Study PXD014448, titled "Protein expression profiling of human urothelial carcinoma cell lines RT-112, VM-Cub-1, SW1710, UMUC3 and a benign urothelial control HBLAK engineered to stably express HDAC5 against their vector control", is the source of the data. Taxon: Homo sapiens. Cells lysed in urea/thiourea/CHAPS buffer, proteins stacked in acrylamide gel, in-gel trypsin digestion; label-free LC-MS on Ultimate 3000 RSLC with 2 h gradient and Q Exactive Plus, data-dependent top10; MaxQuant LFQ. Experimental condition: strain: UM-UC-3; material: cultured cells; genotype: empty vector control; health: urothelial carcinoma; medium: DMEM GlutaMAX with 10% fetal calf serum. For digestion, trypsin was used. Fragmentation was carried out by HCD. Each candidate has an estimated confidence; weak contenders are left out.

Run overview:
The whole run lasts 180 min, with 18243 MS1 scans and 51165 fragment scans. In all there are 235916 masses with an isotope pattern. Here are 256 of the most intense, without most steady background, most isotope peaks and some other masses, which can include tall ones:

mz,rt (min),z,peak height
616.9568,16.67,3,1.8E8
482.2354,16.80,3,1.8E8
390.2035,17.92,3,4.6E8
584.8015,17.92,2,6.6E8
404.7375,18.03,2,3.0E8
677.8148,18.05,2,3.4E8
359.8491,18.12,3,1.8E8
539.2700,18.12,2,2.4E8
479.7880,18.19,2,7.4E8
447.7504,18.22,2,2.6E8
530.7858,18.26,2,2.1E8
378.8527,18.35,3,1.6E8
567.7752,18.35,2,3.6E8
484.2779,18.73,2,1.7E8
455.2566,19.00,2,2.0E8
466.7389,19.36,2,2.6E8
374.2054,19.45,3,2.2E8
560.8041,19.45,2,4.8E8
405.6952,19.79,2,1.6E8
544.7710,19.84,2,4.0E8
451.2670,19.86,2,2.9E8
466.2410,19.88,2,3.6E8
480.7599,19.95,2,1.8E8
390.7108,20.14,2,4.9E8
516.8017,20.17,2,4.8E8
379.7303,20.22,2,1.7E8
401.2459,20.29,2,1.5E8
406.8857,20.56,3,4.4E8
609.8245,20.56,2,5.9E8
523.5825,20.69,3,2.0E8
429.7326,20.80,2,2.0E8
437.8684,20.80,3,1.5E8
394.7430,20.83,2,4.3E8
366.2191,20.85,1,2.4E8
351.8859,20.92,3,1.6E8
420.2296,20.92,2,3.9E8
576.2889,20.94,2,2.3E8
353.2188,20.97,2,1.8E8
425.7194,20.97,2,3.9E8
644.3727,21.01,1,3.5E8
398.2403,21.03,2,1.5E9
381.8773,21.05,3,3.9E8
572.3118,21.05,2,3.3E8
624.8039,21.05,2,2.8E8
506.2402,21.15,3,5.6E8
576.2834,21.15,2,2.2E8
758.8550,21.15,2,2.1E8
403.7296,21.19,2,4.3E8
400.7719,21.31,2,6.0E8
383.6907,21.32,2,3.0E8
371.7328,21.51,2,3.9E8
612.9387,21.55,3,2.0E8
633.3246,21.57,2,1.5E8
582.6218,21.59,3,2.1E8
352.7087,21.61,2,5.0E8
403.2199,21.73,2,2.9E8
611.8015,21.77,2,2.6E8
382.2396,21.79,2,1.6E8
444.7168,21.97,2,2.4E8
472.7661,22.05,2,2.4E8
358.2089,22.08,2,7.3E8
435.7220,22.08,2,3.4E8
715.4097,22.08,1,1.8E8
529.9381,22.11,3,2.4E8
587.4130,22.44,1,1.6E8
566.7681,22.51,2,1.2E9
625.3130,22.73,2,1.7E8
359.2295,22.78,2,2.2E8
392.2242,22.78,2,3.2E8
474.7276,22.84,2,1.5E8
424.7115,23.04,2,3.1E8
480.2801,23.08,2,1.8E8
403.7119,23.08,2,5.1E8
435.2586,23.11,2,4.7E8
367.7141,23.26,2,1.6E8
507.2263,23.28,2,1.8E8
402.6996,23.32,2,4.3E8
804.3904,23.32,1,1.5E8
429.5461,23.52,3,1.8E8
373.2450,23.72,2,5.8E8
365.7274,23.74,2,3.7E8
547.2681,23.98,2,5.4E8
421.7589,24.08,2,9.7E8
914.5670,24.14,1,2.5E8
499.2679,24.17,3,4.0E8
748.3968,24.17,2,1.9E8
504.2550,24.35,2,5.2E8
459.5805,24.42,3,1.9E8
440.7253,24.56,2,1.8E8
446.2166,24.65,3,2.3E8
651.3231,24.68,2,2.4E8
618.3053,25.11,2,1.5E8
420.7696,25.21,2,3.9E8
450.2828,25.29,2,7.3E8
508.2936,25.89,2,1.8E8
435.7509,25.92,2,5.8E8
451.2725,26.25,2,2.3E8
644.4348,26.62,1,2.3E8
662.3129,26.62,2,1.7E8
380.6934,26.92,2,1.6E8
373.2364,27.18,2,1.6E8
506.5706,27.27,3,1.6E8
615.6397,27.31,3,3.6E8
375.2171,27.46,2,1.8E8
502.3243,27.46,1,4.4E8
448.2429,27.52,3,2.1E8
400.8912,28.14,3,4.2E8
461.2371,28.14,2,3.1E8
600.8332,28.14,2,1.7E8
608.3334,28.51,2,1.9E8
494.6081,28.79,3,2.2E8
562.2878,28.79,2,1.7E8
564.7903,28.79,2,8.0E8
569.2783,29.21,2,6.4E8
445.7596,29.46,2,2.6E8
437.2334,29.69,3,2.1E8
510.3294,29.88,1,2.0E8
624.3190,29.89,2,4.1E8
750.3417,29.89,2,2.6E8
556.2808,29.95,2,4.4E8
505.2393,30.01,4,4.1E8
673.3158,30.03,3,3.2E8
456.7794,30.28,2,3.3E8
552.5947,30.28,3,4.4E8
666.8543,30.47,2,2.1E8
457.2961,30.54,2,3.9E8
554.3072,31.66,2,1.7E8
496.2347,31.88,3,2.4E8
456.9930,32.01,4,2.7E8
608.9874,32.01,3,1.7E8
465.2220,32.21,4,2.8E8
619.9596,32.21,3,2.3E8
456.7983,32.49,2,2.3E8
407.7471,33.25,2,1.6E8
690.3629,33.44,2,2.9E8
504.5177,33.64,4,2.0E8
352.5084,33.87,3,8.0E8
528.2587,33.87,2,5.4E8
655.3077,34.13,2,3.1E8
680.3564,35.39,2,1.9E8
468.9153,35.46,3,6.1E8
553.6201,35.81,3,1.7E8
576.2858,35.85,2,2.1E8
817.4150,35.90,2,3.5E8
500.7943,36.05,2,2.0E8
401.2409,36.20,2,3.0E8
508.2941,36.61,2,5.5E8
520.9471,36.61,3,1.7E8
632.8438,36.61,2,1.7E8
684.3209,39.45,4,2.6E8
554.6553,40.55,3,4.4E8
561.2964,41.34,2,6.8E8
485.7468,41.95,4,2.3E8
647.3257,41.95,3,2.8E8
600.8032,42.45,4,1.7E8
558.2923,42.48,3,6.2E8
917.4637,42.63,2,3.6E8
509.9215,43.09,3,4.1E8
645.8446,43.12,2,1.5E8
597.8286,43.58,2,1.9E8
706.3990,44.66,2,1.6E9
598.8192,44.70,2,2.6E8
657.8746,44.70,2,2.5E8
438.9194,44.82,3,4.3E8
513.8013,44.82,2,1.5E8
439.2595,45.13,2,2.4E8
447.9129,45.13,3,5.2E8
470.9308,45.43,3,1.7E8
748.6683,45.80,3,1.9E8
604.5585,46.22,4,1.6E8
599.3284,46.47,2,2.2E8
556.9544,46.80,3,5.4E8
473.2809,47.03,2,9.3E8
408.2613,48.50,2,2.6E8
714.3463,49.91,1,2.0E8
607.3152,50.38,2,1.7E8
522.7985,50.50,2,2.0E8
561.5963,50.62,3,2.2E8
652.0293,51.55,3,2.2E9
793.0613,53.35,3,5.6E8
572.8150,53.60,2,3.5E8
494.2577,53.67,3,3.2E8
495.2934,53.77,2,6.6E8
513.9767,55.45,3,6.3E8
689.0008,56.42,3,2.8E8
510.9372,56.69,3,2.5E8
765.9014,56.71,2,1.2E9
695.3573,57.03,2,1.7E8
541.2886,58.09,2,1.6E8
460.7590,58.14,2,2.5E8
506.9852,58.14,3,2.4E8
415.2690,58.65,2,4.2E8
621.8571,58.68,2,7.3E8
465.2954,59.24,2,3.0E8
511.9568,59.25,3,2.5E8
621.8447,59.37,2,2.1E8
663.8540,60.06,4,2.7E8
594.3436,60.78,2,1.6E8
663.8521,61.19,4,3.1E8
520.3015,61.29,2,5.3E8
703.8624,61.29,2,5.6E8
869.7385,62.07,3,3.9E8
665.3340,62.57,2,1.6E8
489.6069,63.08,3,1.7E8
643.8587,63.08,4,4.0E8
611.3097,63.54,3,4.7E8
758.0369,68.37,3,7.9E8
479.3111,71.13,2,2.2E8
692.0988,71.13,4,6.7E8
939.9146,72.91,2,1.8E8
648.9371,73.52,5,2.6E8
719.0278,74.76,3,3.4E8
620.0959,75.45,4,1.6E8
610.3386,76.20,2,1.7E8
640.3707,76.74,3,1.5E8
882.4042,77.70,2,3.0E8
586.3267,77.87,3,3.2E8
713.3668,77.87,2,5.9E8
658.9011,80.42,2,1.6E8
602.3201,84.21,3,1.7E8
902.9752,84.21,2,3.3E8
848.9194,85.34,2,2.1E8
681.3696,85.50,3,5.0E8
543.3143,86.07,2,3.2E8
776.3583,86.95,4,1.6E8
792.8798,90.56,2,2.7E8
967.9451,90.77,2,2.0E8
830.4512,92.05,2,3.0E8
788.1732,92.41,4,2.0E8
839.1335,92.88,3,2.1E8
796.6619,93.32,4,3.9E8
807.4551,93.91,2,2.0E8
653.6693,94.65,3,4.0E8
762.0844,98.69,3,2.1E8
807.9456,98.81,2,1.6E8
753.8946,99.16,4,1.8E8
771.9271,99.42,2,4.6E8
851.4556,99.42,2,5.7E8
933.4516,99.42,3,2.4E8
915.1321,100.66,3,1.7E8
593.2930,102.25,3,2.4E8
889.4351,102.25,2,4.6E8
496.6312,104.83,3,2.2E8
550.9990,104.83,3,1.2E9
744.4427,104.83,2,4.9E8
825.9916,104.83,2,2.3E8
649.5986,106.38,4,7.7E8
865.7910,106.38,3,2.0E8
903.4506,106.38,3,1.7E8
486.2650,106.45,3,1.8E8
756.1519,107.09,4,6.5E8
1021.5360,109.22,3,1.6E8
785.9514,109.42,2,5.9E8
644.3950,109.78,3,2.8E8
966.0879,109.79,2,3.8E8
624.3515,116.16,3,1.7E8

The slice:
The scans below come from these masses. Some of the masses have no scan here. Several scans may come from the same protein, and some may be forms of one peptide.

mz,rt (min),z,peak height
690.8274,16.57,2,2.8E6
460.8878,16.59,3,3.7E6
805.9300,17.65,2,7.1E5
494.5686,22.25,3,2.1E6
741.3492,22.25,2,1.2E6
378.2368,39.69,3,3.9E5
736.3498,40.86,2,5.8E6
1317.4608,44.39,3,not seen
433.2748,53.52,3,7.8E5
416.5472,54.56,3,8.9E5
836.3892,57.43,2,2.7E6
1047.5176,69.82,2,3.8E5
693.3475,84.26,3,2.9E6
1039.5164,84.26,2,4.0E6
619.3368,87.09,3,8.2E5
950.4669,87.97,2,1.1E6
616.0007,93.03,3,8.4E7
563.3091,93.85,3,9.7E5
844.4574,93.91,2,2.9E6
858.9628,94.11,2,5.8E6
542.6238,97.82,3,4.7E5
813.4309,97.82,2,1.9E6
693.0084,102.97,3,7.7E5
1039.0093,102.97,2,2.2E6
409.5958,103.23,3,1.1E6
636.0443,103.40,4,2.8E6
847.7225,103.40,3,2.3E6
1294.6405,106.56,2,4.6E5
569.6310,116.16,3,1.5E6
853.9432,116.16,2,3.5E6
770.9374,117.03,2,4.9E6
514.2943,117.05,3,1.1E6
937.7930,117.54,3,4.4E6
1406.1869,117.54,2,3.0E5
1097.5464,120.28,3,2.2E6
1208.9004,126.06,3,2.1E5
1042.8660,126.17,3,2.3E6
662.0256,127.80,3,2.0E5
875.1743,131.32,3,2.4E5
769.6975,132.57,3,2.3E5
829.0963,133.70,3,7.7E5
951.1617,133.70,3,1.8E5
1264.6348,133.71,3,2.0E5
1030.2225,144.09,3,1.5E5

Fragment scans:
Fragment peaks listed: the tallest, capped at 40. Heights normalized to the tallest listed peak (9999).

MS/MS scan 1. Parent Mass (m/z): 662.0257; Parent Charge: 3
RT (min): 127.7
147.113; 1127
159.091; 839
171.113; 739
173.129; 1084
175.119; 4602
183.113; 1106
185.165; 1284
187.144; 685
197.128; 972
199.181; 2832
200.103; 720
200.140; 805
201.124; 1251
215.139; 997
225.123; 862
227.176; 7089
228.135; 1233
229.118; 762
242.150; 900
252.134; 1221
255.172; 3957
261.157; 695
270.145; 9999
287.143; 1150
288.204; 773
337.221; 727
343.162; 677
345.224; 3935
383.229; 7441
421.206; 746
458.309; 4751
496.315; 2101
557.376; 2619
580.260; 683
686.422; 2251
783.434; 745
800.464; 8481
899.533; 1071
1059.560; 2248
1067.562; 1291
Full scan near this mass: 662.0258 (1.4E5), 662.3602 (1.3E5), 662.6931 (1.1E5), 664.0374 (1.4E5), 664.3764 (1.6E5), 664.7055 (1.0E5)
Peptide call: unknown

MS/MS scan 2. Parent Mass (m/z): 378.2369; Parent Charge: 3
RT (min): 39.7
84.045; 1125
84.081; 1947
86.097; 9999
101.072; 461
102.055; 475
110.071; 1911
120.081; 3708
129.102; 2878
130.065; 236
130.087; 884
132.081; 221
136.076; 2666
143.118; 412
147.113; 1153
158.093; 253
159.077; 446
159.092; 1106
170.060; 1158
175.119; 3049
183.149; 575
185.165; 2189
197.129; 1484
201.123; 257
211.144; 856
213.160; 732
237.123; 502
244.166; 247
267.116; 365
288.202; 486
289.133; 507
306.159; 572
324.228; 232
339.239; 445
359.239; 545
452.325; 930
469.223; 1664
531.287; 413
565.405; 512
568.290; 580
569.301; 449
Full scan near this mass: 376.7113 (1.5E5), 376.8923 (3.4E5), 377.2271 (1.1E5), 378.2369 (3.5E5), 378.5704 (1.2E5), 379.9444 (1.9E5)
Peptide call: KPLILVYMR (firm, 99%)
Source protein: Deubiquitinase OTUD6B (OTUD6B, Q8N6M0)
Fragment assignments: imm(K-NH3) 84.081; imm(L/I) 86.097; imm(Y) 136.076; y1-NH3 158.093; y1 175.119; internal PL-CO 183.149; internal LV-CO 185.165; internal PL 211.144; internal LV 213.160; y2-NH3 289.133; y2 306.159; b6-NH3++ 324.228; b3 339.239; b4 452.325; y3 469.223; b5 565.405; y4 568.290

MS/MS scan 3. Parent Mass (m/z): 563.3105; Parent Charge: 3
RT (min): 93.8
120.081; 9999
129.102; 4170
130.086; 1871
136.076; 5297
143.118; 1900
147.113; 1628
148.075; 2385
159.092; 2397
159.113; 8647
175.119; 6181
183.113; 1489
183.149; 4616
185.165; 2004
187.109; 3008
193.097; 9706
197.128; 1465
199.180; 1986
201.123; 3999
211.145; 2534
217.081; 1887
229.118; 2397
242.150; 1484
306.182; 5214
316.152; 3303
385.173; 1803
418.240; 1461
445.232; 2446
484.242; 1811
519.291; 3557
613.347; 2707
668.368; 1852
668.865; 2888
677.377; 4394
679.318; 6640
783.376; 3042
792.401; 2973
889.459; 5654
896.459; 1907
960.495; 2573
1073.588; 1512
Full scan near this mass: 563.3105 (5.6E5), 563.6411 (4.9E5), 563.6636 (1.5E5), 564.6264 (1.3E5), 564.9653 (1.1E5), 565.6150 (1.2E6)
Peptide call: SVTDVIIAPLC[+57.0215]TSVGR (firm, 99%)
Source protein: Caveolin-2 (CAV2, P51636)
Fragment assignments: a2 159.113; y1 175.119; b2 187.109; internal VTD 316.152; b4-H2O 385.173; y4 418.240; y8++ 445.232; b5-H2O 484.242; y5 519.291; y6 679.318; y7 792.401; y8 889.459; y9 960.495; y10 1073.588

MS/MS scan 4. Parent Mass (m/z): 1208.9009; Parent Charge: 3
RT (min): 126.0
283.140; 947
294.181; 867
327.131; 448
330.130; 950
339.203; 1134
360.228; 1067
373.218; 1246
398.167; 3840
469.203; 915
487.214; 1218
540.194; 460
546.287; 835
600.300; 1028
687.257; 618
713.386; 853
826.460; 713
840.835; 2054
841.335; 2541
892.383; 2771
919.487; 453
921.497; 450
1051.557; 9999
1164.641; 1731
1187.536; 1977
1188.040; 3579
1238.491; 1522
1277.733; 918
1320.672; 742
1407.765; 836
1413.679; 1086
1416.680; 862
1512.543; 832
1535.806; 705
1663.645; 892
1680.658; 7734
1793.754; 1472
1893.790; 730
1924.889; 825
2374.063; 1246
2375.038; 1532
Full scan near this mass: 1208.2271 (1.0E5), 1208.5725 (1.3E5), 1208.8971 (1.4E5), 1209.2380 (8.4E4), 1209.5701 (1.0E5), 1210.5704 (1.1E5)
Peptide call: EAEAPAGGDPAGLLPPEWEEDEERMSFLFSAFK selected as M+2 (tentative, 60%) / something unlisted (tentative, 40%)
Source protein: Charged multivesicular body protein 7 (CHMP7, Q8WUX9), if the peptide is right
Fragment assignments: y2 294.181; b3 330.130; y19++ 1187.536; y19++ isotope 1188.040; y19 2374.063

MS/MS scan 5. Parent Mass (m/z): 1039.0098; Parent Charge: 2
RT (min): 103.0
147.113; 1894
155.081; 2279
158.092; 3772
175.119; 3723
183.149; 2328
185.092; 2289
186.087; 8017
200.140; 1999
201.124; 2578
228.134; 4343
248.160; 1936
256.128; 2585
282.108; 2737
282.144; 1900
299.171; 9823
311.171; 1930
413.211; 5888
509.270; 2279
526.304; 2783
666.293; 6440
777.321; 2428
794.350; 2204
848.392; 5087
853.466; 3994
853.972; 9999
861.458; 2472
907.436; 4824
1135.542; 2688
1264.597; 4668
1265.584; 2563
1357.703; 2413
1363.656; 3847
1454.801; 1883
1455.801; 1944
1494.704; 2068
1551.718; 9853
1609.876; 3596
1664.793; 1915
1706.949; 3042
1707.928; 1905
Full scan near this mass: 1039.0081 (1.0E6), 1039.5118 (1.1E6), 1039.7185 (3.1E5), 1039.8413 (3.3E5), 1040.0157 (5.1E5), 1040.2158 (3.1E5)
Peptide call: NALNIGMVEEVLQSSDETK (firm, 99%)
Source protein: Ethylmalonyl-CoA decarboxylase (ECHDC1, Q9NTX5)
Fragment assignments: y1 147.113; a2 158.092; b2 186.087; internal LN-CO 200.140; internal LN 228.134; y2 248.160; b3-NH3 282.144; b3 299.171; b4 413.211; b5-NH3 509.270; y6 666.293; y7-NH3 777.321; y7 794.350; y8 907.436; y10 1135.542; y11 1264.597; y12 1363.656; y13 1494.704; y14 1551.718; y15 1664.793

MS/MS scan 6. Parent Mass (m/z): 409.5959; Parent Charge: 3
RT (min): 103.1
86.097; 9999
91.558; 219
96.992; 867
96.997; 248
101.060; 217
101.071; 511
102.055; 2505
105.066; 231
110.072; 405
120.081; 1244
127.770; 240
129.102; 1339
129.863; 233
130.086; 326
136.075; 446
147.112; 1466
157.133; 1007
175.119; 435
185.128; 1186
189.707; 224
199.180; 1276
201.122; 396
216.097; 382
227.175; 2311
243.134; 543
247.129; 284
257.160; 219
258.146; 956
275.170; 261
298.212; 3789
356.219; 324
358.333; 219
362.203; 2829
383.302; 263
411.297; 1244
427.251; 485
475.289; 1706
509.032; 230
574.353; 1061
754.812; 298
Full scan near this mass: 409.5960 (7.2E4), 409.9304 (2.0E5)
Peptide call: LIALLEVLSQK (firm, 99%)
Source protein: Filamin-A (FLNA, P21333) (or a close relative)
Fragment assignments: imm(L/I) 86.097; imm(Q) 101.071; imm(E) 102.055; y1-H2O 129.102; y1-NH3 130.086; y1 147.112; internal IA-CO 157.133; internal IA 185.128; a2 199.180; internal LS 201.122; internal SQ 216.097; b2 227.175; internal LE 243.134; y2-H2O 257.160; y2-NH3 258.146; y2 275.170; b3 298.212; internal LLE 356.219; y3 362.203; a4 383.302; b4 411.297; y4 475.289; y5 574.353

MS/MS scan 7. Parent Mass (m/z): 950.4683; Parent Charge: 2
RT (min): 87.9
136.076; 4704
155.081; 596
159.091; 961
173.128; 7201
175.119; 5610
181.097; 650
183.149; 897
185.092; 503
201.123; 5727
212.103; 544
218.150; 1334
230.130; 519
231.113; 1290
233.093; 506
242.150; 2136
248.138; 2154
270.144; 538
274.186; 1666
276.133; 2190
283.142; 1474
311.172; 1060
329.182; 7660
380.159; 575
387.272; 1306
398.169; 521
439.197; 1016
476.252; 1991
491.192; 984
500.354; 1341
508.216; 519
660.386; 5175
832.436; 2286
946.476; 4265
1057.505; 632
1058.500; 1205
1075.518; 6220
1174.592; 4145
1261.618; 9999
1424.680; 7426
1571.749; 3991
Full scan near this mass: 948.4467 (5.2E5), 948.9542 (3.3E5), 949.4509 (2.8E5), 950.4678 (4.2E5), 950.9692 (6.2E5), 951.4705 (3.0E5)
Peptide call: SLQFYSVENGDC[+57.0215]LLVR (firm, 99%)
Source protein: Tubulin-specific chaperone E (TBCE, Q15813)
Fragment assignments: imm(Y) 136.076; a2 173.128; y1 175.119; b2 201.123; internal LQ 242.150; internal QF-CO 248.138; y2 274.186; internal QF 276.133; b3-H2O 311.172; b3 329.182; internal FYS-H2O 380.159; y3 387.272; internal FYS 398.169; internal QFY 439.197; b4 476.252; y4 500.354; y5 660.386; y7 832.436; y8 946.476; y9-H2O 1057.505; y9-NH3 1058.500; y9 1075.518; y10 1174.592; y11 1261.618; y12 1424.680; y13 1571.749

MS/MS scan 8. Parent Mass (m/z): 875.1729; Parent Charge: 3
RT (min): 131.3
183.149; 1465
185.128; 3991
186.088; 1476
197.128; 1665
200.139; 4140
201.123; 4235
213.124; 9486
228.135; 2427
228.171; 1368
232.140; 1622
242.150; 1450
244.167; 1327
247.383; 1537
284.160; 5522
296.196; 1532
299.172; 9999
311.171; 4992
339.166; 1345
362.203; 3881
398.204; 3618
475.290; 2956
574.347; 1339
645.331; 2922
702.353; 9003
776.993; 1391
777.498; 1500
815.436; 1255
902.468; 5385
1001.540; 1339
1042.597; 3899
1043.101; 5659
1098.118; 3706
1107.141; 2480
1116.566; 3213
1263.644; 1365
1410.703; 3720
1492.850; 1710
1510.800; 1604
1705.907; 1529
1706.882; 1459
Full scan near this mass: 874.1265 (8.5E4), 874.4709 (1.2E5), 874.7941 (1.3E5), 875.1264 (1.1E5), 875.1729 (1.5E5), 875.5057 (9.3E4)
Compared with scan 6, the neutral mass is about 1396.73 Da heavier. The peaks in common include that scan's y3, y4 and y5.
Peptide call: IANLQTDLSDGLRLIALLEVLSQK (good, 90%)
Source protein: Filamin-A (FLNA, P21333)
Fragment assignments: b2 185.128; b3 299.172; y3 362.203; y4 475.290; y5 574.347; y14++ 776.993; y14++ isotope 777.498; y19++ 1042.597; y19++ isotope 1043.101; y20-NH3++ 1098.118; b14 1510.800

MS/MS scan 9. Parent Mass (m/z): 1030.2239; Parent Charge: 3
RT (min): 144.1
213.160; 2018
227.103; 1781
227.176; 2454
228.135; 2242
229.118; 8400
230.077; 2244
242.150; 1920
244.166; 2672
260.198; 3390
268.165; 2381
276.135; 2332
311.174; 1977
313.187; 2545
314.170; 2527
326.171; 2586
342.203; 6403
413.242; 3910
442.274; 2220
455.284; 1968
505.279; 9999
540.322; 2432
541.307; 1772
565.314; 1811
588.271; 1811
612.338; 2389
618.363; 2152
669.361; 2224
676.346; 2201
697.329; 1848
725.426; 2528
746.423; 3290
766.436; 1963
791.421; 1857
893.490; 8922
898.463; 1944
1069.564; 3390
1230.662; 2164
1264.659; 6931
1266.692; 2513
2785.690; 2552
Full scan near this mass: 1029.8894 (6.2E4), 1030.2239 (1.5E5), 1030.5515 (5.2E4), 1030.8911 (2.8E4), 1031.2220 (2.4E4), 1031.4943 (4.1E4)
Peptide call: LDLLAQAGVDVVVLDSSQGNSIFQINMIK selected as M+1 (good, 90%)
Source protein: Inosine-5'-monophosphate dehydrogenase 2 (IMPDH2, P12268)
Fragment assignments: internal VL 213.160; internal LL 227.176; internal IN 228.135; b2 229.118; internal QI 242.150; y2 260.198; internal FQ 276.135; internal LAQ 313.187; internal VDV 314.170; b3 342.203; internal DLLA 413.242; b4 455.284; y4 505.279; y5 618.363; b7 725.426; y6 746.423; y7 893.490; y11 1264.659

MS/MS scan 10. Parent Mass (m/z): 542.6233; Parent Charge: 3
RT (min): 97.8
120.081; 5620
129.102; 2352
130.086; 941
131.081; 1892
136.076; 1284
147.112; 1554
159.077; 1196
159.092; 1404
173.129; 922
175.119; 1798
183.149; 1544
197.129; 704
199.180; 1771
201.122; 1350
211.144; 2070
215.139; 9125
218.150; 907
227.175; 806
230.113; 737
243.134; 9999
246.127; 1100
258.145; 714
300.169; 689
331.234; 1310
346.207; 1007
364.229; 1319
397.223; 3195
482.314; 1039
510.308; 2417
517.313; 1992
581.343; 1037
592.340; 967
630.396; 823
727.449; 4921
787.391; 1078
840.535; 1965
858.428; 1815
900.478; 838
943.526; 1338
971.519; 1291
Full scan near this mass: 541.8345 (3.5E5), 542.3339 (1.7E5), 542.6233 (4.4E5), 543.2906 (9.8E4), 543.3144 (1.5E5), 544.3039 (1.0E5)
Peptide call: SAAGATFDLSLFVAQK (good, 90%)
Source protein: Mitochondrial import receptor subunit TOM22 homolog (TOMM22, Q9NS69)
Fragment assignments: imm(F) 120.081; y1-H2O 129.102; y1-NH3 130.086; a2 131.081; y1 147.112; b2 159.077; b3 230.113; y2-NH3 258.145; y3 346.207; y5 592.340

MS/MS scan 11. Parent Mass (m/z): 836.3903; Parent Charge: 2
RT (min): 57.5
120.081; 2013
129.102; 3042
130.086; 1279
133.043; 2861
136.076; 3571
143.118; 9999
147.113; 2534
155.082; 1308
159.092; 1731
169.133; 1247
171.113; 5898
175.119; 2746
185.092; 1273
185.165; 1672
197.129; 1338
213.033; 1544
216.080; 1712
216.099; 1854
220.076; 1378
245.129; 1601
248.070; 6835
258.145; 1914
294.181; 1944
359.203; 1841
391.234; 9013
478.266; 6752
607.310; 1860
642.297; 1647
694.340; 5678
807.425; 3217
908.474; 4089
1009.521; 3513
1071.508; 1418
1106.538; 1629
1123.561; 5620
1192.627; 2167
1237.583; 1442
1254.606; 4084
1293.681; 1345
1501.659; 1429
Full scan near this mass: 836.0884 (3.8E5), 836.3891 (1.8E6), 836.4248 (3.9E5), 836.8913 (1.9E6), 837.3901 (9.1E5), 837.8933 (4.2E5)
Peptide call: GISC[+57.0215]MNTTLSESPFK (firm, 99%)
Source protein: Inorganic pyrophosphatase (PPA1, Q15181)
Fragment assignments: imm(F) 120.081; y1-H2O 129.102; y1-NH3 130.086; imm(C(cam)) 133.043; a2 143.118; y1 147.113; b2 171.113; internal SP 185.092; internal NT 216.099; internal SC[+57.0215]-CO 220.076; internal PF 245.129; internal SC[+57.0215] 248.070; b3 258.145; y2 294.181; y3 391.234; y4 478.266; y5 607.310; y6 694.340; y7 807.425; y8 908.474; y9 1009.521; y10-NH3 1106.538; y10 1123.561; y11-NH3 1237.583; y11 1254.606; y13 1501.659

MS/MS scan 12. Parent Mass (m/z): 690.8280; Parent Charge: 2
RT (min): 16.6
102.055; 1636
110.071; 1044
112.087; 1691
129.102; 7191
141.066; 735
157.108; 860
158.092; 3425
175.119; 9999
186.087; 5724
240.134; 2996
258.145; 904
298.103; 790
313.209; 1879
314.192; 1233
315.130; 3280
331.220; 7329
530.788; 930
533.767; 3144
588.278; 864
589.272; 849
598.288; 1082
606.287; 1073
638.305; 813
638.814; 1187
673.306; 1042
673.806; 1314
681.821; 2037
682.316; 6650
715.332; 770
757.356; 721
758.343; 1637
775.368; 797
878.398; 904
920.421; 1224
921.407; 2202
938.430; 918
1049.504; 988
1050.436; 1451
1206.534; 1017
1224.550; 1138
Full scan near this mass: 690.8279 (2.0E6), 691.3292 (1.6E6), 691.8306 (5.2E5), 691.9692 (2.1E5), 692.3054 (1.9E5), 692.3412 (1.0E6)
Peptide call: NAEKYAEEDRR (firm, 99%)
Source protein: Stress-70 protein, mitochondrial (HSPA9, P38646)
Fragment assignments: imm(E) 102.055; imm(R-NH3) 112.087; y1-H2O 157.108; a2 158.092; y1 175.119; b2 186.087; internal EK-H2O 240.134; internal EK 258.145; b3-NH3 298.103; y2-H2O 313.209; y2-NH3 314.192; b3 315.130; y2 331.220; y8++ 533.767; b5-H2O 588.278; y9++ 598.288; b5 606.287; precursor-H2O++ 681.821; precursor-NH3++ 682.316; y6-H2O 757.356; y6-NH3 758.343; y6 775.368; y7-H2O 920.421; y7-NH3 921.407; y7 938.430; y8-NH3 1049.504; b9 1050.436; b10 1206.534

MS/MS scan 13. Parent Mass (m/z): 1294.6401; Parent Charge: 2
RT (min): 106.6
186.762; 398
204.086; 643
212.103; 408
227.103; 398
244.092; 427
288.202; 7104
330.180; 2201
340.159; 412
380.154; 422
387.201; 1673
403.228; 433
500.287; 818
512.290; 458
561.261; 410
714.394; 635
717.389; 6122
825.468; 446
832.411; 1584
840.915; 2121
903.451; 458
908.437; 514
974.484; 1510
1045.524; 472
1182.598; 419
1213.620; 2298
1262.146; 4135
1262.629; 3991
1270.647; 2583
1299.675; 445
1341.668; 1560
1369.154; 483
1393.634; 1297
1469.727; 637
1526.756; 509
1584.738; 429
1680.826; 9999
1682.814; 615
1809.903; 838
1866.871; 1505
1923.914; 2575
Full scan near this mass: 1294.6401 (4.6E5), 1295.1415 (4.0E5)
Peptide call: FSLFGLGGEPGGGAAGPAAAADGGTVDLR (firm, 99%)
Source protein: Golgi-resident adenosine 3',5'-bisphosphate 3'-phosphatase (BPNT2, Q9NX62)
Fragment assignments: internal PGG 212.103; internal EP 227.103; internal GGE 244.092; y2 288.202; b3-H2O 330.180; internal PGGGA 340.159; y3 403.228; y7 717.389; y8 832.411; y20++ 840.915; y9 903.451; b9 908.437; y10 974.484; y11 1045.524; y13 1213.620; y14 1270.647; y15 1341.668; y17 1469.727; y18 1526.756; y20 1680.826; y22 1866.871; y23 1923.914

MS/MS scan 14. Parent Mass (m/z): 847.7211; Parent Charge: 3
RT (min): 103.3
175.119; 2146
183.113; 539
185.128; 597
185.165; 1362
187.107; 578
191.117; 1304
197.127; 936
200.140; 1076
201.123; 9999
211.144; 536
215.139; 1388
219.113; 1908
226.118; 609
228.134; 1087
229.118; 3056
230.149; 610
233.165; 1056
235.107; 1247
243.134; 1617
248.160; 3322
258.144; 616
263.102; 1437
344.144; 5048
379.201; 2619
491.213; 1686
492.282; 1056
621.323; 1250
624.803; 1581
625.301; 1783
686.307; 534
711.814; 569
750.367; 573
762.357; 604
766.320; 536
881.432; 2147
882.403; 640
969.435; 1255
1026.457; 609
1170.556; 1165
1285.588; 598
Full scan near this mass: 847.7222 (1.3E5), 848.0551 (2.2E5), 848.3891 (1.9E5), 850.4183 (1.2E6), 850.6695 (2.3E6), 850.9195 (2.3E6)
Peptide call: DIDFLKEEEHDC[+57.0215]FLEEIMTK (firm, 99%)
Source protein: Inosine-5'-monophosphate dehydrogenase 2 (IMPDH2, P12268)
Fragment assignments: a2 201.123; internal LE-CO 215.139; b2 229.118; y2-H2O 230.149; internal DF-CO 235.107; internal LE 243.134; y2 248.160; internal KE 258.144; internal DF 263.102; b3 344.144; y3 379.201; b4 491.213; y4 492.282; y5 621.323; b11++ 686.307; y11++ 711.814; y6 750.367; b12++ 766.320; y15++ 969.435; y9 1170.556; y10 1285.588

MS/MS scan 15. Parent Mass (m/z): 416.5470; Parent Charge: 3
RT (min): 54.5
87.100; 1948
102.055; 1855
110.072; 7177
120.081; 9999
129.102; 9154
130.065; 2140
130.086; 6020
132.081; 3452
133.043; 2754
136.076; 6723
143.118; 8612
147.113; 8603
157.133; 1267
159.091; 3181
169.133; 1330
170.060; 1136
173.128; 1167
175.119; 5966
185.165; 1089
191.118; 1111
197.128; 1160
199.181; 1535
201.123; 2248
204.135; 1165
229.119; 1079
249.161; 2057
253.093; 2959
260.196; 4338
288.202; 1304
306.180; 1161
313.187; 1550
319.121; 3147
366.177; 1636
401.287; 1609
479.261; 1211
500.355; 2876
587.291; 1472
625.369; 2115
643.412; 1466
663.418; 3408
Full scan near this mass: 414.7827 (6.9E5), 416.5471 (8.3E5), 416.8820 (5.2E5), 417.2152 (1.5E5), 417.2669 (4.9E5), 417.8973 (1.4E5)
Peptide call: C[+57.0215]WYIHDLLK (good, 90%)
Source protein: Ubiquitin-fold modifier-conjugating enzyme 1 (UFC1, Q9Y3C8)
Fragment assignments: imm(H) 110.072; y1-H2O 129.102; y1-NH3 130.086; a1 133.043; imm(Y) 136.076; y1 147.113; imm(W) 159.091; y2 260.196; y5++ 313.187; a2 319.121; internal IHD 366.177; internal IHDL 479.261; y5 625.369

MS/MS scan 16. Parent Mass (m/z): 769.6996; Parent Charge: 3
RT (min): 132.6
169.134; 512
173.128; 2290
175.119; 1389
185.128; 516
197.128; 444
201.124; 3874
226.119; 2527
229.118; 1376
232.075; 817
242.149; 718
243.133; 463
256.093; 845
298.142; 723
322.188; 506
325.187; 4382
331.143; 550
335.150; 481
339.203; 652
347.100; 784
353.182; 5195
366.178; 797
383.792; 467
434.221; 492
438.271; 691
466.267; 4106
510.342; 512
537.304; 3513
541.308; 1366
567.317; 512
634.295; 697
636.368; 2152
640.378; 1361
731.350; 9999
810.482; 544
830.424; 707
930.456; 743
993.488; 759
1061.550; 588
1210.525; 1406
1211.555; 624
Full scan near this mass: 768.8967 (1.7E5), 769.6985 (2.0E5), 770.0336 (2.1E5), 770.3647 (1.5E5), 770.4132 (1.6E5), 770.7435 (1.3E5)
Peptide call: [-17.0265]-QAGLLAVMAQMGC[+57.0215]YVPAEVC[+57.0215]R (firm, 99%)
Source protein: DNA mismatch repair protein Msh6 (MSH6, P52701)
Fragment assignments: internal VP-CO 169.134; y1 175.119; internal LA 185.128; internal VP 197.128; internal EV-CO 201.124; internal EV 229.118; internal AGL 242.149; internal PAE 298.142; a4 325.187; internal MAQ 331.143; y2 335.150; b4 353.182; y6++ 366.178; y3 434.221; a5 438.271; b5 466.267; b6 537.304; y5 634.295; b7 636.368; y6 731.350; y7 830.424; y8 993.488; y10 1210.525

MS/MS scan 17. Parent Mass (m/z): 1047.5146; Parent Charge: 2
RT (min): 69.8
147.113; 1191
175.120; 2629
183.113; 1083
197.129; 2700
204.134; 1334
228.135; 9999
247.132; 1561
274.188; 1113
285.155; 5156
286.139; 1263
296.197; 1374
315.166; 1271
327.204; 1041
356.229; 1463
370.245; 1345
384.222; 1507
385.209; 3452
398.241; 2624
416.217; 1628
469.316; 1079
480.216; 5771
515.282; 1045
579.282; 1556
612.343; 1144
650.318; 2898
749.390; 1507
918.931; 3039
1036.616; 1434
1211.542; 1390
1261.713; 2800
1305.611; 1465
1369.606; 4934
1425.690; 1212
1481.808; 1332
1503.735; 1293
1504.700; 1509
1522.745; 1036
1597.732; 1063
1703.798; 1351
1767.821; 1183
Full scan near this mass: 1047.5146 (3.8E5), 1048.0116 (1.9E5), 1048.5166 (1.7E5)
Peptide call: GAVVGIDLGTTNSC[+57.0215]VAVM[+15.9949]EGK (firm, 99%)
Source protein: Stress-70 protein, mitochondrial (HSPA9, P38646)
Fragment assignments: y1 147.113; y2 204.134; b3 228.135; internal GID 286.139; y3-H2O 315.166; b4 327.204; a5 356.229; b5 384.222; internal VGID 385.209; y4-CH4SO 416.217; y4 480.216; y5-CH4SO 515.282; y5 579.282; b7 612.343; y6 650.318; y7 749.390; y11 1211.542; y13-CH4SO 1305.611; y13 1369.606; y15 1597.732; y17 1767.821

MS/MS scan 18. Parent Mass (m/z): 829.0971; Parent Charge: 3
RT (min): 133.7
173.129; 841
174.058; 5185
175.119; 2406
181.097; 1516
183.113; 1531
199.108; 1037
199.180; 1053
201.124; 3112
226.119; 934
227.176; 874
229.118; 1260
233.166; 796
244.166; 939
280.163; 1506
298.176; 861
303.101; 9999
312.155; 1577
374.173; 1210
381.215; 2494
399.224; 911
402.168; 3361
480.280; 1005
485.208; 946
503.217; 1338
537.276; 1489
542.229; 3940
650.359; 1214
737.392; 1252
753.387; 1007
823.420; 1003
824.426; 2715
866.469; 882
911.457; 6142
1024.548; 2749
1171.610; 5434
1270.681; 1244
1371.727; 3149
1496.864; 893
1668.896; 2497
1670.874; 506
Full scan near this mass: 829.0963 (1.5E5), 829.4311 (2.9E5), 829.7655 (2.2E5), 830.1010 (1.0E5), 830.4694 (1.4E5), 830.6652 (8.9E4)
Peptide call: [+42.0106]-MEVTGVSAPTVTVFISSSLNTFR (firm, 99%)
Source protein: Tubulin-folding cofactor B (TBCB, Q99426)
Fragment assignments: internal VT-CO 173.129; b1 174.058; y1 175.119; internal PT-H2O 181.097; internal VT-H2O 183.113; internal PT 199.108; internal VT 201.124; internal EV 229.118; internal PTV-H2O 280.163; internal PTV 298.176; b2 303.101; a3 374.173; internal PTVT 399.224; b3 402.168; b4-H2O 485.208; b4 503.217; y4 537.276; b5-H2O 542.229; y5 650.359; y6 737.392; precursor-NH3+++ 823.420; y7 824.426; y8 911.457; y9 1024.548; y10 1171.610; y11 1270.681; y12 1371.727; y15 1668.896

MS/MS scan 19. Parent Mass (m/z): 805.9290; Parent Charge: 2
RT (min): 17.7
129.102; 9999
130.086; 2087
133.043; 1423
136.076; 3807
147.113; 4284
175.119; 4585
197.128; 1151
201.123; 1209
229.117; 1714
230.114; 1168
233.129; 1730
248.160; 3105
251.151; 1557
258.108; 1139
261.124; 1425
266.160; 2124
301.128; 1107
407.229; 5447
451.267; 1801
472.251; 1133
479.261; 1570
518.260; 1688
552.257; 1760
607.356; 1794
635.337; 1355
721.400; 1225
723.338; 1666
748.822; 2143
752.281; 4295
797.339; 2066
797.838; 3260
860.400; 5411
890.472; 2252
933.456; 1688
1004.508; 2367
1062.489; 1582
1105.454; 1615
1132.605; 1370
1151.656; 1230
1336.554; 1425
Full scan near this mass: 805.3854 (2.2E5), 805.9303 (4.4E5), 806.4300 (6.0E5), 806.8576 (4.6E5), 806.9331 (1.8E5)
Peptide call: VELHKNPEKEPYK (firm, 99%)
Source protein: KIF-binding protein (KIFBP, Q96EK5)
Fragment assignments: y1-H2O 129.102; y1-NH3 130.086; imm(Y) 136.076; y1 147.113; a2 201.123; b2 229.117; y3 407.229; a4 451.267; b4 479.261; y4-H2O 518.260; b5 607.356; y10++ 635.337; b6 721.400; y7 890.472; y8 1004.508; y9 1132.605

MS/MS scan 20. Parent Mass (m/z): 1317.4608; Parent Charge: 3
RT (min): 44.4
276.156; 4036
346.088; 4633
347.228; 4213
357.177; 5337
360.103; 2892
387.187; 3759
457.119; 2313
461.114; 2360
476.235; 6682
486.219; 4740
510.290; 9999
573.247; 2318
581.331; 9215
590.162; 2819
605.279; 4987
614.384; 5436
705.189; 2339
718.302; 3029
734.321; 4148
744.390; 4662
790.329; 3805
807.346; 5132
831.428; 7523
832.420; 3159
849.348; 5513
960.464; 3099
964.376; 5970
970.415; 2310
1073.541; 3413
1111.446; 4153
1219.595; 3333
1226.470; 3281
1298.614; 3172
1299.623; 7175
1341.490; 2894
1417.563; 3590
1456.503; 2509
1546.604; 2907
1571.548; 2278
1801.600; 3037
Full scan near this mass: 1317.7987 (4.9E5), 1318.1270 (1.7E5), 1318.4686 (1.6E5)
Peptide call: VKLAADEDDDDDDEEDDDEDDDDDDFDDEEAEEK (good, 90%)
Source protein: Nucleophosmin (NPM1, P06748)
Fragment assignments: y2 276.156; internal DDD 346.088; internal DED 360.103; y3-H2O 387.187; internal DDDD 461.114; y4 476.235; b6-NH3 581.331; y5 605.279; y6 734.321; y7 849.348; y8 964.376; y9 1111.446; y10 1226.470; y11 1341.490; b13 1417.563; b14 1546.604; y13 1571.548; y15 1801.600

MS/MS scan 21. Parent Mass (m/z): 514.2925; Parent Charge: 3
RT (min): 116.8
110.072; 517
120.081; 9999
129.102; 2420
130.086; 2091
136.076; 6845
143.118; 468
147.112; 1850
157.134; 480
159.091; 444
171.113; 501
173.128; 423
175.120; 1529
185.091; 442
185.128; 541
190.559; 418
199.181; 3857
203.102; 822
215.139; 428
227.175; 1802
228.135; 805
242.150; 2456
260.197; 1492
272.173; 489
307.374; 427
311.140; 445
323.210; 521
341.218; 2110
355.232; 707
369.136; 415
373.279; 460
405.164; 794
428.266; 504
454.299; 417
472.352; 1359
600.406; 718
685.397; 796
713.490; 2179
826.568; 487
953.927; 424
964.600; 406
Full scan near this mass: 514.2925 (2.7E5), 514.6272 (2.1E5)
Peptide call: TTSDYFLLQVLLK (firm, 99%)
Source protein: SUMO-activating enzyme subunit 1 (SAE1, Q9UBE0)
Fragment assignments: imm(F) 120.081; y1-H2O 129.102; y1-NH3 130.086; imm(Y) 136.076; y1 147.112; b2-H2O 185.091; internal LL-CO 199.181; b2 203.102; internal LL 227.175; internal QV 228.135; internal LQ 242.150; y2 260.197; internal YF 311.140; internal LQV 341.218; internal LLQ 355.232; y3 373.279; b4 405.164; internal LLQV 454.299; y4 472.352; y5 600.406; y6 713.490; y7 826.568

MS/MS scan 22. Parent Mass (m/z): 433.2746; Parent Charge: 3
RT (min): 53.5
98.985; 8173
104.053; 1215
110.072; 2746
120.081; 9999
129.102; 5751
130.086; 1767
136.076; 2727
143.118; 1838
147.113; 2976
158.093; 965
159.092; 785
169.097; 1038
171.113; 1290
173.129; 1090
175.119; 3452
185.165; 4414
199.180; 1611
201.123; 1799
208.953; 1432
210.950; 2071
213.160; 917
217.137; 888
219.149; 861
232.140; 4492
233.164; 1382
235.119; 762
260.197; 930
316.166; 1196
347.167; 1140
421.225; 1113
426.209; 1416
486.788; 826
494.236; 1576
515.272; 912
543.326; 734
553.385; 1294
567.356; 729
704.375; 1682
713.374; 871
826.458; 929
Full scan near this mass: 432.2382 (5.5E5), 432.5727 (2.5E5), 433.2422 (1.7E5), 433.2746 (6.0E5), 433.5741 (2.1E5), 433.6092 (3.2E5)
Peptide call: VILGEGKLDILK (good, 90%)
Source protein: Caspase-8 (CASP8, Q14790)
Fragment assignments: y1-H2O 129.102; y1-NH3 130.086; y1 147.113; a2 185.165; b2 213.160; y2 260.197; y9++ 486.788; y10++ 543.326; b11-H2O++ 567.356

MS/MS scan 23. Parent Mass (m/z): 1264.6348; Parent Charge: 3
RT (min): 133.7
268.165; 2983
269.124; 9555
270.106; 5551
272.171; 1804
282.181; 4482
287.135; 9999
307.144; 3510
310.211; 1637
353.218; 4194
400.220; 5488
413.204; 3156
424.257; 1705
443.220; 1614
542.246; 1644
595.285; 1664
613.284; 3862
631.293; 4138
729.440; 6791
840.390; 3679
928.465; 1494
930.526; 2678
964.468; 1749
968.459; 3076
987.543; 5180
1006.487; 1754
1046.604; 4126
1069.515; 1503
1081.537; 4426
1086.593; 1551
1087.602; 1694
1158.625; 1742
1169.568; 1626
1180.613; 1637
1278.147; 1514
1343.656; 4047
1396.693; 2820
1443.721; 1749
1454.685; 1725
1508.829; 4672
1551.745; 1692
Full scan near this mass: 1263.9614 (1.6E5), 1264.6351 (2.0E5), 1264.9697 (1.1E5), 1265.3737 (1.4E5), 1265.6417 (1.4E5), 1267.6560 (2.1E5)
Peptide call: NIPVIEYEQFIAESGGPFIDQVYVLQSYAEGWK selected as M+2 (tentative, 55%) / something unlisted (tentative, 45%)
Source protein: GDP-fucose protein O-fucosyltransferase 2 (POFUT2, Q9Y2G5), if the peptide is right
Fragment assignments: y5-NH3++ 287.135; b4 424.257; y7 840.390; y16-H2O++ 964.468; y8 968.459; b9-NH3 1069.515; y9 1081.537; y10 1180.613; y11 1343.656

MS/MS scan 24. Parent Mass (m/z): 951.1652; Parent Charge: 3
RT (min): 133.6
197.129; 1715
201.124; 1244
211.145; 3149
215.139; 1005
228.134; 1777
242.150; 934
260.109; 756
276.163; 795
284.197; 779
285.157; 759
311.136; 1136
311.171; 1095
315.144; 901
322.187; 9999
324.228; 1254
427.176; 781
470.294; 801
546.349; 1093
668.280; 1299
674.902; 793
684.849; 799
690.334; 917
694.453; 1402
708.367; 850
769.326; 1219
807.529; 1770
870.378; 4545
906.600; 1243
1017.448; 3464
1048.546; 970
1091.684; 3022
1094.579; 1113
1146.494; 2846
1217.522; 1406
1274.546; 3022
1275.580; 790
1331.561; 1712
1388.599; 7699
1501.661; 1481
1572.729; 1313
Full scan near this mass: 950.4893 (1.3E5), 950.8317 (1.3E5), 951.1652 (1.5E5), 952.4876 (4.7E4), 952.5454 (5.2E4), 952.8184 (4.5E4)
Peptide call: LPLISVALVQGWALGGGAEFTTAC[+57.0215]DFR selected as M+2 (firm, 99%)
Source protein: Ethylmalonyl-CoA decarboxylase (ECHDC1, Q9NTX5)
Fragment assignments: internal IS 201.124; b2 211.145; internal VQ 228.134; internal ALG 242.150; internal VAL 284.197; internal VQG 285.157; internal GWA 315.144; y2 322.187; b3 324.228; y7-NH3++ 427.176; y5 668.280; b7 694.453; y6 769.326; b8 807.529; y7 870.378; b9 906.600; y8 1017.448; b11 1091.684; y9 1146.494; y10 1217.522; y11 1274.546; y12 1331.561; y13 1388.599; y14 1501.661; y15 1572.729

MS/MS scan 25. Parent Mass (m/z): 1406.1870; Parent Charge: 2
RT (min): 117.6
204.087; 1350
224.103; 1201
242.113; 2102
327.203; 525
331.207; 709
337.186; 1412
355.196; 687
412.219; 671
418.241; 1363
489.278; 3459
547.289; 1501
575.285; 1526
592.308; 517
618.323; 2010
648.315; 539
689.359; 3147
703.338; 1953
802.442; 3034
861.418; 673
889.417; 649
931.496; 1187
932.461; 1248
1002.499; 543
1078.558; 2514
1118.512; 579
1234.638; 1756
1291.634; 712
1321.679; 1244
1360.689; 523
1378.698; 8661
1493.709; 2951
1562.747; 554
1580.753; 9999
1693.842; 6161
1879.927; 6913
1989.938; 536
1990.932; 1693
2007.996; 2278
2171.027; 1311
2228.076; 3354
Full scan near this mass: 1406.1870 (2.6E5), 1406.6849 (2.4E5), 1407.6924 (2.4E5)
Peptide call: SAAPGSLGYQWLSDGSGVFEIAEASGVR (firm, 99%)
Source protein: Heat shock protein 75 kDa, mitochondrial (TRAP1, Q12931)
Fragment assignments: internal PGS-H2O 224.103; internal PGS 242.113; y3 331.207; internal PGSL 355.196; internal PGSLG 412.219; y4 418.241; y5 489.278; internal PGSLGY 575.285; y6 618.323; y7 689.359; y8 802.442; y9 931.496; b10 932.461; y10 1078.558; b11 1118.512; y12 1234.638; y25++ 1291.634; y13 1321.679; y14-H2O 1360.689; y14 1378.698; y15 1493.709; y16-H2O 1562.747; y16 1580.753; y17 1693.842; y18 1879.927; y19-H2O 1989.938; y19-NH3 1990.932; y19 2007.996; y20 2171.027; y21 2228.076

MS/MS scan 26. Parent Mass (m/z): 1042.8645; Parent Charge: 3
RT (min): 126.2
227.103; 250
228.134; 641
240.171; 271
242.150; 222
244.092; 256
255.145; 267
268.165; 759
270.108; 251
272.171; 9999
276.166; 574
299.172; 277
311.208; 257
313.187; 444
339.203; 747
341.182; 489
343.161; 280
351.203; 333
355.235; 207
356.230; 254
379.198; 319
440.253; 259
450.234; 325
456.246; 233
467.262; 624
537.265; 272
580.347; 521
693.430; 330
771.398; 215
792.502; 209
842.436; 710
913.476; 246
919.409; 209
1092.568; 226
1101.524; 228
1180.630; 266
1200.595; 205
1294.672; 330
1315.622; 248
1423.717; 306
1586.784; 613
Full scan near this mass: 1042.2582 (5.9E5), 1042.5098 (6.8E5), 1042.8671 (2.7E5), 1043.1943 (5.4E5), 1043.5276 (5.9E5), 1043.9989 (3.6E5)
Peptide call: ASEPGLAQLLVDQIYENAM[+57.0215]IAAGLVDDPR (speculative, 35%) / something unlisted (fair, 65%)
Source protein: Heat shock protein 75 kDa, mitochondrial (TRAP1, Q12931), if the peptide is right
Fragment assignments: internal EP 227.103; internal QL 242.150; internal DQ 244.092; y2-NH3 255.145; internal PGL 268.165; b3-H2O 270.108; y2 272.171; internal LAQ 313.187; internal PGLA 339.203; internal VDQ 343.161; internal QLL 355.235; internal LVDQ 456.246; internal PGLAQ 467.262; b6-H2O 537.265; internal PGLAQL 580.347; y7 771.398; y8 842.436; y9 913.476

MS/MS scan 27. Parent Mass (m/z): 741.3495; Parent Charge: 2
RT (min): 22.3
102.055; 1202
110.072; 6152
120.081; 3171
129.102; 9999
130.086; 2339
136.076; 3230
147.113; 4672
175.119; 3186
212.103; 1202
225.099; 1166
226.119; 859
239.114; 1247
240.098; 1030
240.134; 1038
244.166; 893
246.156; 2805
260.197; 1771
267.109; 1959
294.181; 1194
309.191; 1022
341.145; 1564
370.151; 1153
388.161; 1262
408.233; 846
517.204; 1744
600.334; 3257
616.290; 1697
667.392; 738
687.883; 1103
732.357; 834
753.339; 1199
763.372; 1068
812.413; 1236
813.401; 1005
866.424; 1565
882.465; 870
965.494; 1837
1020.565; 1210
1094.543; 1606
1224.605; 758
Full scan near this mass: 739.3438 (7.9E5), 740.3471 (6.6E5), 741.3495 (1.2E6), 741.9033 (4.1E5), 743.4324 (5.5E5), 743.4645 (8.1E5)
Peptide call: YSHEVLSEENFK (firm, 99%)
Source protein: Zinc finger CCCH-type antiviral protein 1 (ZC3HAV1, Q7Z2W4)
Fragment assignments: imm(E) 102.055; imm(H) 110.072; imm(F) 120.081; y1-H2O 129.102; y1-NH3 130.086; imm(Y) 136.076; y1 147.113; internal SH 225.099; internal HE-CO 239.114; internal HE 267.109; y2 294.181; b3-H2O 370.151; b3 388.161; b4 517.204; y6 753.339; y7 866.424; y8 965.494; y9 1094.543

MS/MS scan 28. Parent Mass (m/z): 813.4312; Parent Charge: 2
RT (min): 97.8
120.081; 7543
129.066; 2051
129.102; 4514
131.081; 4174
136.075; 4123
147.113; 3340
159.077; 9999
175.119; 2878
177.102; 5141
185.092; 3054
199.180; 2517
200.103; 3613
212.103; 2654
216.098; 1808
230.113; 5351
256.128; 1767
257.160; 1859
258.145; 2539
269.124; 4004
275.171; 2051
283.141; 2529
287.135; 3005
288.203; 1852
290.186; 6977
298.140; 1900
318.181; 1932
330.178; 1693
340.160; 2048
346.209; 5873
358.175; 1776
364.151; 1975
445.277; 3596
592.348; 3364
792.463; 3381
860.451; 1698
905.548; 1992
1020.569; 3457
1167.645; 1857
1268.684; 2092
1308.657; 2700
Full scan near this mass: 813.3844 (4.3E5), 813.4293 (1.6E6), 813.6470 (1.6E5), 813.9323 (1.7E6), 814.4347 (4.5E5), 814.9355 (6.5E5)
Same neutral mass as scan 10, in a different charge state and at about the same time. The peaks in common include that scan's b2, b3, y1, y3 and y5.
Peptide call: SAAGATFDLSLFVAQK (firm, 99%)
Source protein: Mitochondrial import receptor subunit TOM22 homolog (TOMM22, Q9NS69)
Fragment assignments: imm(F) 120.081; internal AG 129.066; y1-H2O 129.102; a2 131.081; y1 147.113; b2 159.077; internal AQ 200.103; b3-H2O 212.103; b3 230.113; y2-H2O 257.160; y2-NH3 258.145; b4-H2O 269.124; y2 275.171; b4 287.135; internal FVA 318.181; a5 330.178; b5-H2O 340.160; y3 346.209; b5 358.175; internal TFD 364.151; y4 445.277; y5 592.348; y7 792.463; y8 905.548; y9 1020.569; y10 1167.645; y11 1268.684

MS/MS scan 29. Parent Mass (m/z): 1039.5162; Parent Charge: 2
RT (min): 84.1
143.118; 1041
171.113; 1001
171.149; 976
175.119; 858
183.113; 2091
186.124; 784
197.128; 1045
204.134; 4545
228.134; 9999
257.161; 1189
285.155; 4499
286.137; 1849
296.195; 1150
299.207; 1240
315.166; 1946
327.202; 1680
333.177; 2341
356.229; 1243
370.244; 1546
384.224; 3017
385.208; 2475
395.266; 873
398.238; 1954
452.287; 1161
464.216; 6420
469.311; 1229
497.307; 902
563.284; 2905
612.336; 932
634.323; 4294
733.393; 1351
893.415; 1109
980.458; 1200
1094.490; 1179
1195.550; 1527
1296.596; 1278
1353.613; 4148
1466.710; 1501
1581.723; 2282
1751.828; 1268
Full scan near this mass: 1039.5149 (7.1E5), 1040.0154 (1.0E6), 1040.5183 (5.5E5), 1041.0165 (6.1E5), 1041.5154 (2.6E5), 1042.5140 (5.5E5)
Compared with scan 17, the neutral mass is about 16.00 Da lighter. Shared peaks include scan 17's b3, b4, b5, b7 and y2. Moved by the same mass: that scan's y4 to 464.216, y5 to 563.284, y6 to 634.323, y7 to 733.393, y11 to 1195.550.
Peptide call: GAVVGIDLGTTNSC[+57.0215]VAVMEGK (firm, 99%)
Source protein: Stress-70 protein, mitochondrial (HSPA9, P38646)
Fragment assignments: internal AV-CO 143.118; internal AV 171.113; y2-H2O 186.124; y2 204.134; b3 228.134; a4 299.207; y3-H2O 315.166; b4 327.202; y3 333.177; a5 356.229; b5 384.224; internal VGID 385.208; y4 464.216; a6 469.311; b6 497.307; y5 563.284; b7 612.336; y6 634.323; y7 733.393; y8 893.415; y9 980.458; y10 1094.490; y11 1195.550; y12 1296.596; y13 1353.613; y14 1466.710; y15 1581.723; y17 1751.828

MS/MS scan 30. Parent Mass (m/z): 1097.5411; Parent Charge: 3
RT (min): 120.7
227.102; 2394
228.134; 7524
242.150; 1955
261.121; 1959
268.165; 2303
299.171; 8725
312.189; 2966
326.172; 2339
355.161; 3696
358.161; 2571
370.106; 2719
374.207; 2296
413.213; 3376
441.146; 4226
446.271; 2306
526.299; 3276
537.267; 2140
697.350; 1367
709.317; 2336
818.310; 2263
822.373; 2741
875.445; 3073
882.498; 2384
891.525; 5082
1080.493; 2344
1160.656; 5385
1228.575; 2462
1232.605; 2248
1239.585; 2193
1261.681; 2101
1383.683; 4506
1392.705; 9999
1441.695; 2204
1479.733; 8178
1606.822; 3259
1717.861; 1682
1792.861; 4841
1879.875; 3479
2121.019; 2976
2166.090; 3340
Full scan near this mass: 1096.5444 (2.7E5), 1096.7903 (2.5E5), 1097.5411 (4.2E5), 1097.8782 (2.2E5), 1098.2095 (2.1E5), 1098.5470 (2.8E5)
Against scan 5, this peptide measures about 1213.60 Da heavier. The peaks in common include that scan's b3 and b4. Shifted by that mass: that scan's y6 to 1879.875 (y16 here), y8 to 2121.019 (y18 here).
Peptide call: NALNIGMVEEVLQSSDETKSLEEAQEWLK (good, 90%)
Source protein: Ethylmalonyl-CoA decarboxylase (ECHDC1, Q9NTX5)
Fragment assignments: b3 299.171; b4 413.213; y3 446.271; b5 526.299; y10 1232.605; y21++ 1239.585; y15 1792.861; y16 1879.875; y18 2121.019

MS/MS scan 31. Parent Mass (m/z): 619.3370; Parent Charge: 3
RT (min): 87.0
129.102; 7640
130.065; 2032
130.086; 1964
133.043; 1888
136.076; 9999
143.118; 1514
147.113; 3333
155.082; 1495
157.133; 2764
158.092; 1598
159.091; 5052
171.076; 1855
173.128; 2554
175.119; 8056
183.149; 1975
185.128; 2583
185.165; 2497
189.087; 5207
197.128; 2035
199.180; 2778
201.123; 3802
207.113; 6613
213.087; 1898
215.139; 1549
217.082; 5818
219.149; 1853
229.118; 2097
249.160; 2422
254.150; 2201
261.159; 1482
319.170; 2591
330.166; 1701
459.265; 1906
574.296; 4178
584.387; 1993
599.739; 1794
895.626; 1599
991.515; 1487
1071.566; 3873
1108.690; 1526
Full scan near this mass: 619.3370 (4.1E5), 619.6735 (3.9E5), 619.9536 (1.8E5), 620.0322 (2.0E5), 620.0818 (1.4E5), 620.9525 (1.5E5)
Peptide call: SELALSALGGC[+57.0215]VFYLKK (good, 90%)
Source protein: DNA mismatch repair protein Msh6 (MSH6, P52701)
Fragment assignments: y1-H2O 129.102; y1-NH3 130.086; imm(C(cam)) 133.043; imm(Y) 136.076; y1 147.113; a2 189.087; b2 217.082; b3 330.166; y9 1071.566

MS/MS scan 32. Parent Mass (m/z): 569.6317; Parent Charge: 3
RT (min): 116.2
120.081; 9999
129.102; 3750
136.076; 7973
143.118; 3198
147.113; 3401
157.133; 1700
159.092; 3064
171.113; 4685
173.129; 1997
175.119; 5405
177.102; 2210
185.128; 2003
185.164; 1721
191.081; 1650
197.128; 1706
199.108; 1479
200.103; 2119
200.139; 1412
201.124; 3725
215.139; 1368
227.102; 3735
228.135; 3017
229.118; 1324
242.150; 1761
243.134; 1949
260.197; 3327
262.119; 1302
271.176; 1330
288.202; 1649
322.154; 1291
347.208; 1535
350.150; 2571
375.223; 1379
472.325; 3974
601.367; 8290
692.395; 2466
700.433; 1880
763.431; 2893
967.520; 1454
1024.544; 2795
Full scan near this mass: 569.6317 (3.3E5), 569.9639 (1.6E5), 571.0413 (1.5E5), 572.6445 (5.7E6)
Peptide call: YWAQLDETVEALLR (good, 90%)
Source protein: E3 ubiquitin-protein ligase BRE1B (RNF40, O75150)
Fragment assignments: imm(Y) 136.076; imm(W) 159.092; y1 175.119; y2-NH3 271.176; y2 288.202; a2 322.154; b2 350.150; y4 472.325; y5 601.367; y6 700.433

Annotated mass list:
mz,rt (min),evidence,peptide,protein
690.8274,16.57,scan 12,NAEKYAEEDRR,HSPA9
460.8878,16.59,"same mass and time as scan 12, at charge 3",NAEKYAEEDRR,HSPA9
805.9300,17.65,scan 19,VELHKNPEKEPYK,KIFBP
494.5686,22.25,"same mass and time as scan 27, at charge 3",YSHEVLSEENFK,ZC3HAV1
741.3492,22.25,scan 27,YSHEVLSEENFK,ZC3HAV1
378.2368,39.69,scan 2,KPLILVYMR,OTUD6B
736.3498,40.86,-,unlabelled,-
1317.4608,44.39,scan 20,VKLAADEDDDDDDEEDDDEDDDDDDFDDEEAEEK,NPM1
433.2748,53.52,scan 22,VILGEGKLDILK,CASP8
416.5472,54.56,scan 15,C[+57.0215]WYIHDLLK,UFC1
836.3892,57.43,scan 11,GISC[+57.0215]MNTTLSESPFK,PPA1
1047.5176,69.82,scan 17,GAVVGIDLGTTNSC[+57.0215]VAVM[+15.9949]EGK,HSPA9
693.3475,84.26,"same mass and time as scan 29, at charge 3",GAVVGIDLGTTNSC[+57.0215]VAVMEGK,HSPA9
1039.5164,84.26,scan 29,GAVVGIDLGTTNSC[+57.0215]VAVMEGK,HSPA9
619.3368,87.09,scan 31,SELALSALGGC[+57.0215]VFYLKK,MSH6
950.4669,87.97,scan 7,SLQFYSVENGDC[+57.0215]LLVR,TBCE
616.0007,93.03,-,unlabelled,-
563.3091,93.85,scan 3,SVTDVIIAPLC[+57.0215]TSVGR,CAV2
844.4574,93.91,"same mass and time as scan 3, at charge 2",SVTDVIIAPLC[+57.0215]TSVGR,CAV2
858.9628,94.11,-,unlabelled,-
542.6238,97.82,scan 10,SAAGATFDLSLFVAQK,TOMM22
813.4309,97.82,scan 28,SAAGATFDLSLFVAQK,TOMM22
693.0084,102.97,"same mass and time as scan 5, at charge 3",NALNIGMVEEVLQSSDETK,ECHDC1
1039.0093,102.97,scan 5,NALNIGMVEEVLQSSDETK,ECHDC1
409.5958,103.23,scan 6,LIALLEVLSQK,FLNA (or a close relative)
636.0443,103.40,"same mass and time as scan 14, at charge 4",DIDFLKEEEHDC[+57.0215]FLEEIMTK,IMPDH2
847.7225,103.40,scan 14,DIDFLKEEEHDC[+57.0215]FLEEIMTK,IMPDH2
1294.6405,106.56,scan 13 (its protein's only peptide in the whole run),FSLFGLGGEPGGGAAGPAAAADGGTVDLR,BPNT2 (rests on one peptide)
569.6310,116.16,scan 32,YWAQLDETVEALLR,RNF40
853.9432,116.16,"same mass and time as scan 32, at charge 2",YWAQLDETVEALLR,RNF40
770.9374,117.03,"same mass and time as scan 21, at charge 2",TTSDYFLLQVLLK,SAE1
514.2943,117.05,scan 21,TTSDYFLLQVLLK,SAE1
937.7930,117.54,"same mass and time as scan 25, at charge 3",SAAPGSLGYQWLSDGSGVFEIAEASGVR,TRAP1
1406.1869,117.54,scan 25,SAAPGSLGYQWLSDGSGVFEIAEASGVR,TRAP1
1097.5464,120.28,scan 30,NALNIGMVEEVLQSSDETKSLEEAQEWLK,ECHDC1
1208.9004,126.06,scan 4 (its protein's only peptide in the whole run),EAEAPAGGDPAGLLPPEWEEDEERMSFLFSAFK selected as M+2 (uncertain),"CHMP7, if the peptide is right (rests on one peptide)"
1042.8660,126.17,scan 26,ASEPGLAQLLVDQIYENAM[+57.0215]IAAGLVDDPR (only a guess),"TRAP1, if the peptide is right"
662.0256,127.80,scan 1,unlabelled,-
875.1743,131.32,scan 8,IANLQTDLSDGLRLIALLEVLSQK,FLNA
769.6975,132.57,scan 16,[-17.0265]-QAGLLAVMAQMGC[+57.0215]YVPAEVC[+57.0215]R,MSH6
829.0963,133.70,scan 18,[+42.0106]-MEVTGVSAPTVTVFISSSLNTFR,TBCB
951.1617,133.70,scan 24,LPLISVALVQGWALGGGAEFTTAC[+57.0215]DFR selected as M+2,ECHDC1
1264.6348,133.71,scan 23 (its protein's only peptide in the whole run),NIPVIEYEQFIAESGGPFIDQVYVLQSYAEGWK selected as M+2 (uncertain),"POFUT2, if the peptide is right (rests on one peptide)"
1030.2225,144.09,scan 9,LDLLAQAGVDVVVLDSSQGNSIFQINMIK selected as M+1,IMPDH2

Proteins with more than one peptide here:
- Scans 5, 24 and 30: 3 peptides of Ethylmalonyl-CoA decarboxylase (ECHDC1, Q9NTX5). These scans cover residues 146-172 and 222-250 of its 307 residues.
- Scans 6 and 8: 2 peptides of Filamin-A (FLNA, P21333). These scans cover residues 64-87 of its 2647 residues. 1 of the peptides could also come from a close relative.
- Scans 9 and 14: 2 peptides of Inosine-5'-monophosphate dehydrogenase 2 (IMPDH2, P12268). These scans cover residues 162-181 and 260-288 of its 514 residues.
- Scans 12, 17 and 29: 2 peptides of Stress-70 protein, mitochondrial (HSPA9, P38646). These scans cover residues 53-73 and 564-574 of its 679 residues.
- Scans 16 and 31: 2 peptides of DNA mismatch repair protein Msh6 (MSH6, P52701). These scans cover residues 677-693 and 1146-1166 of its 1360 residues.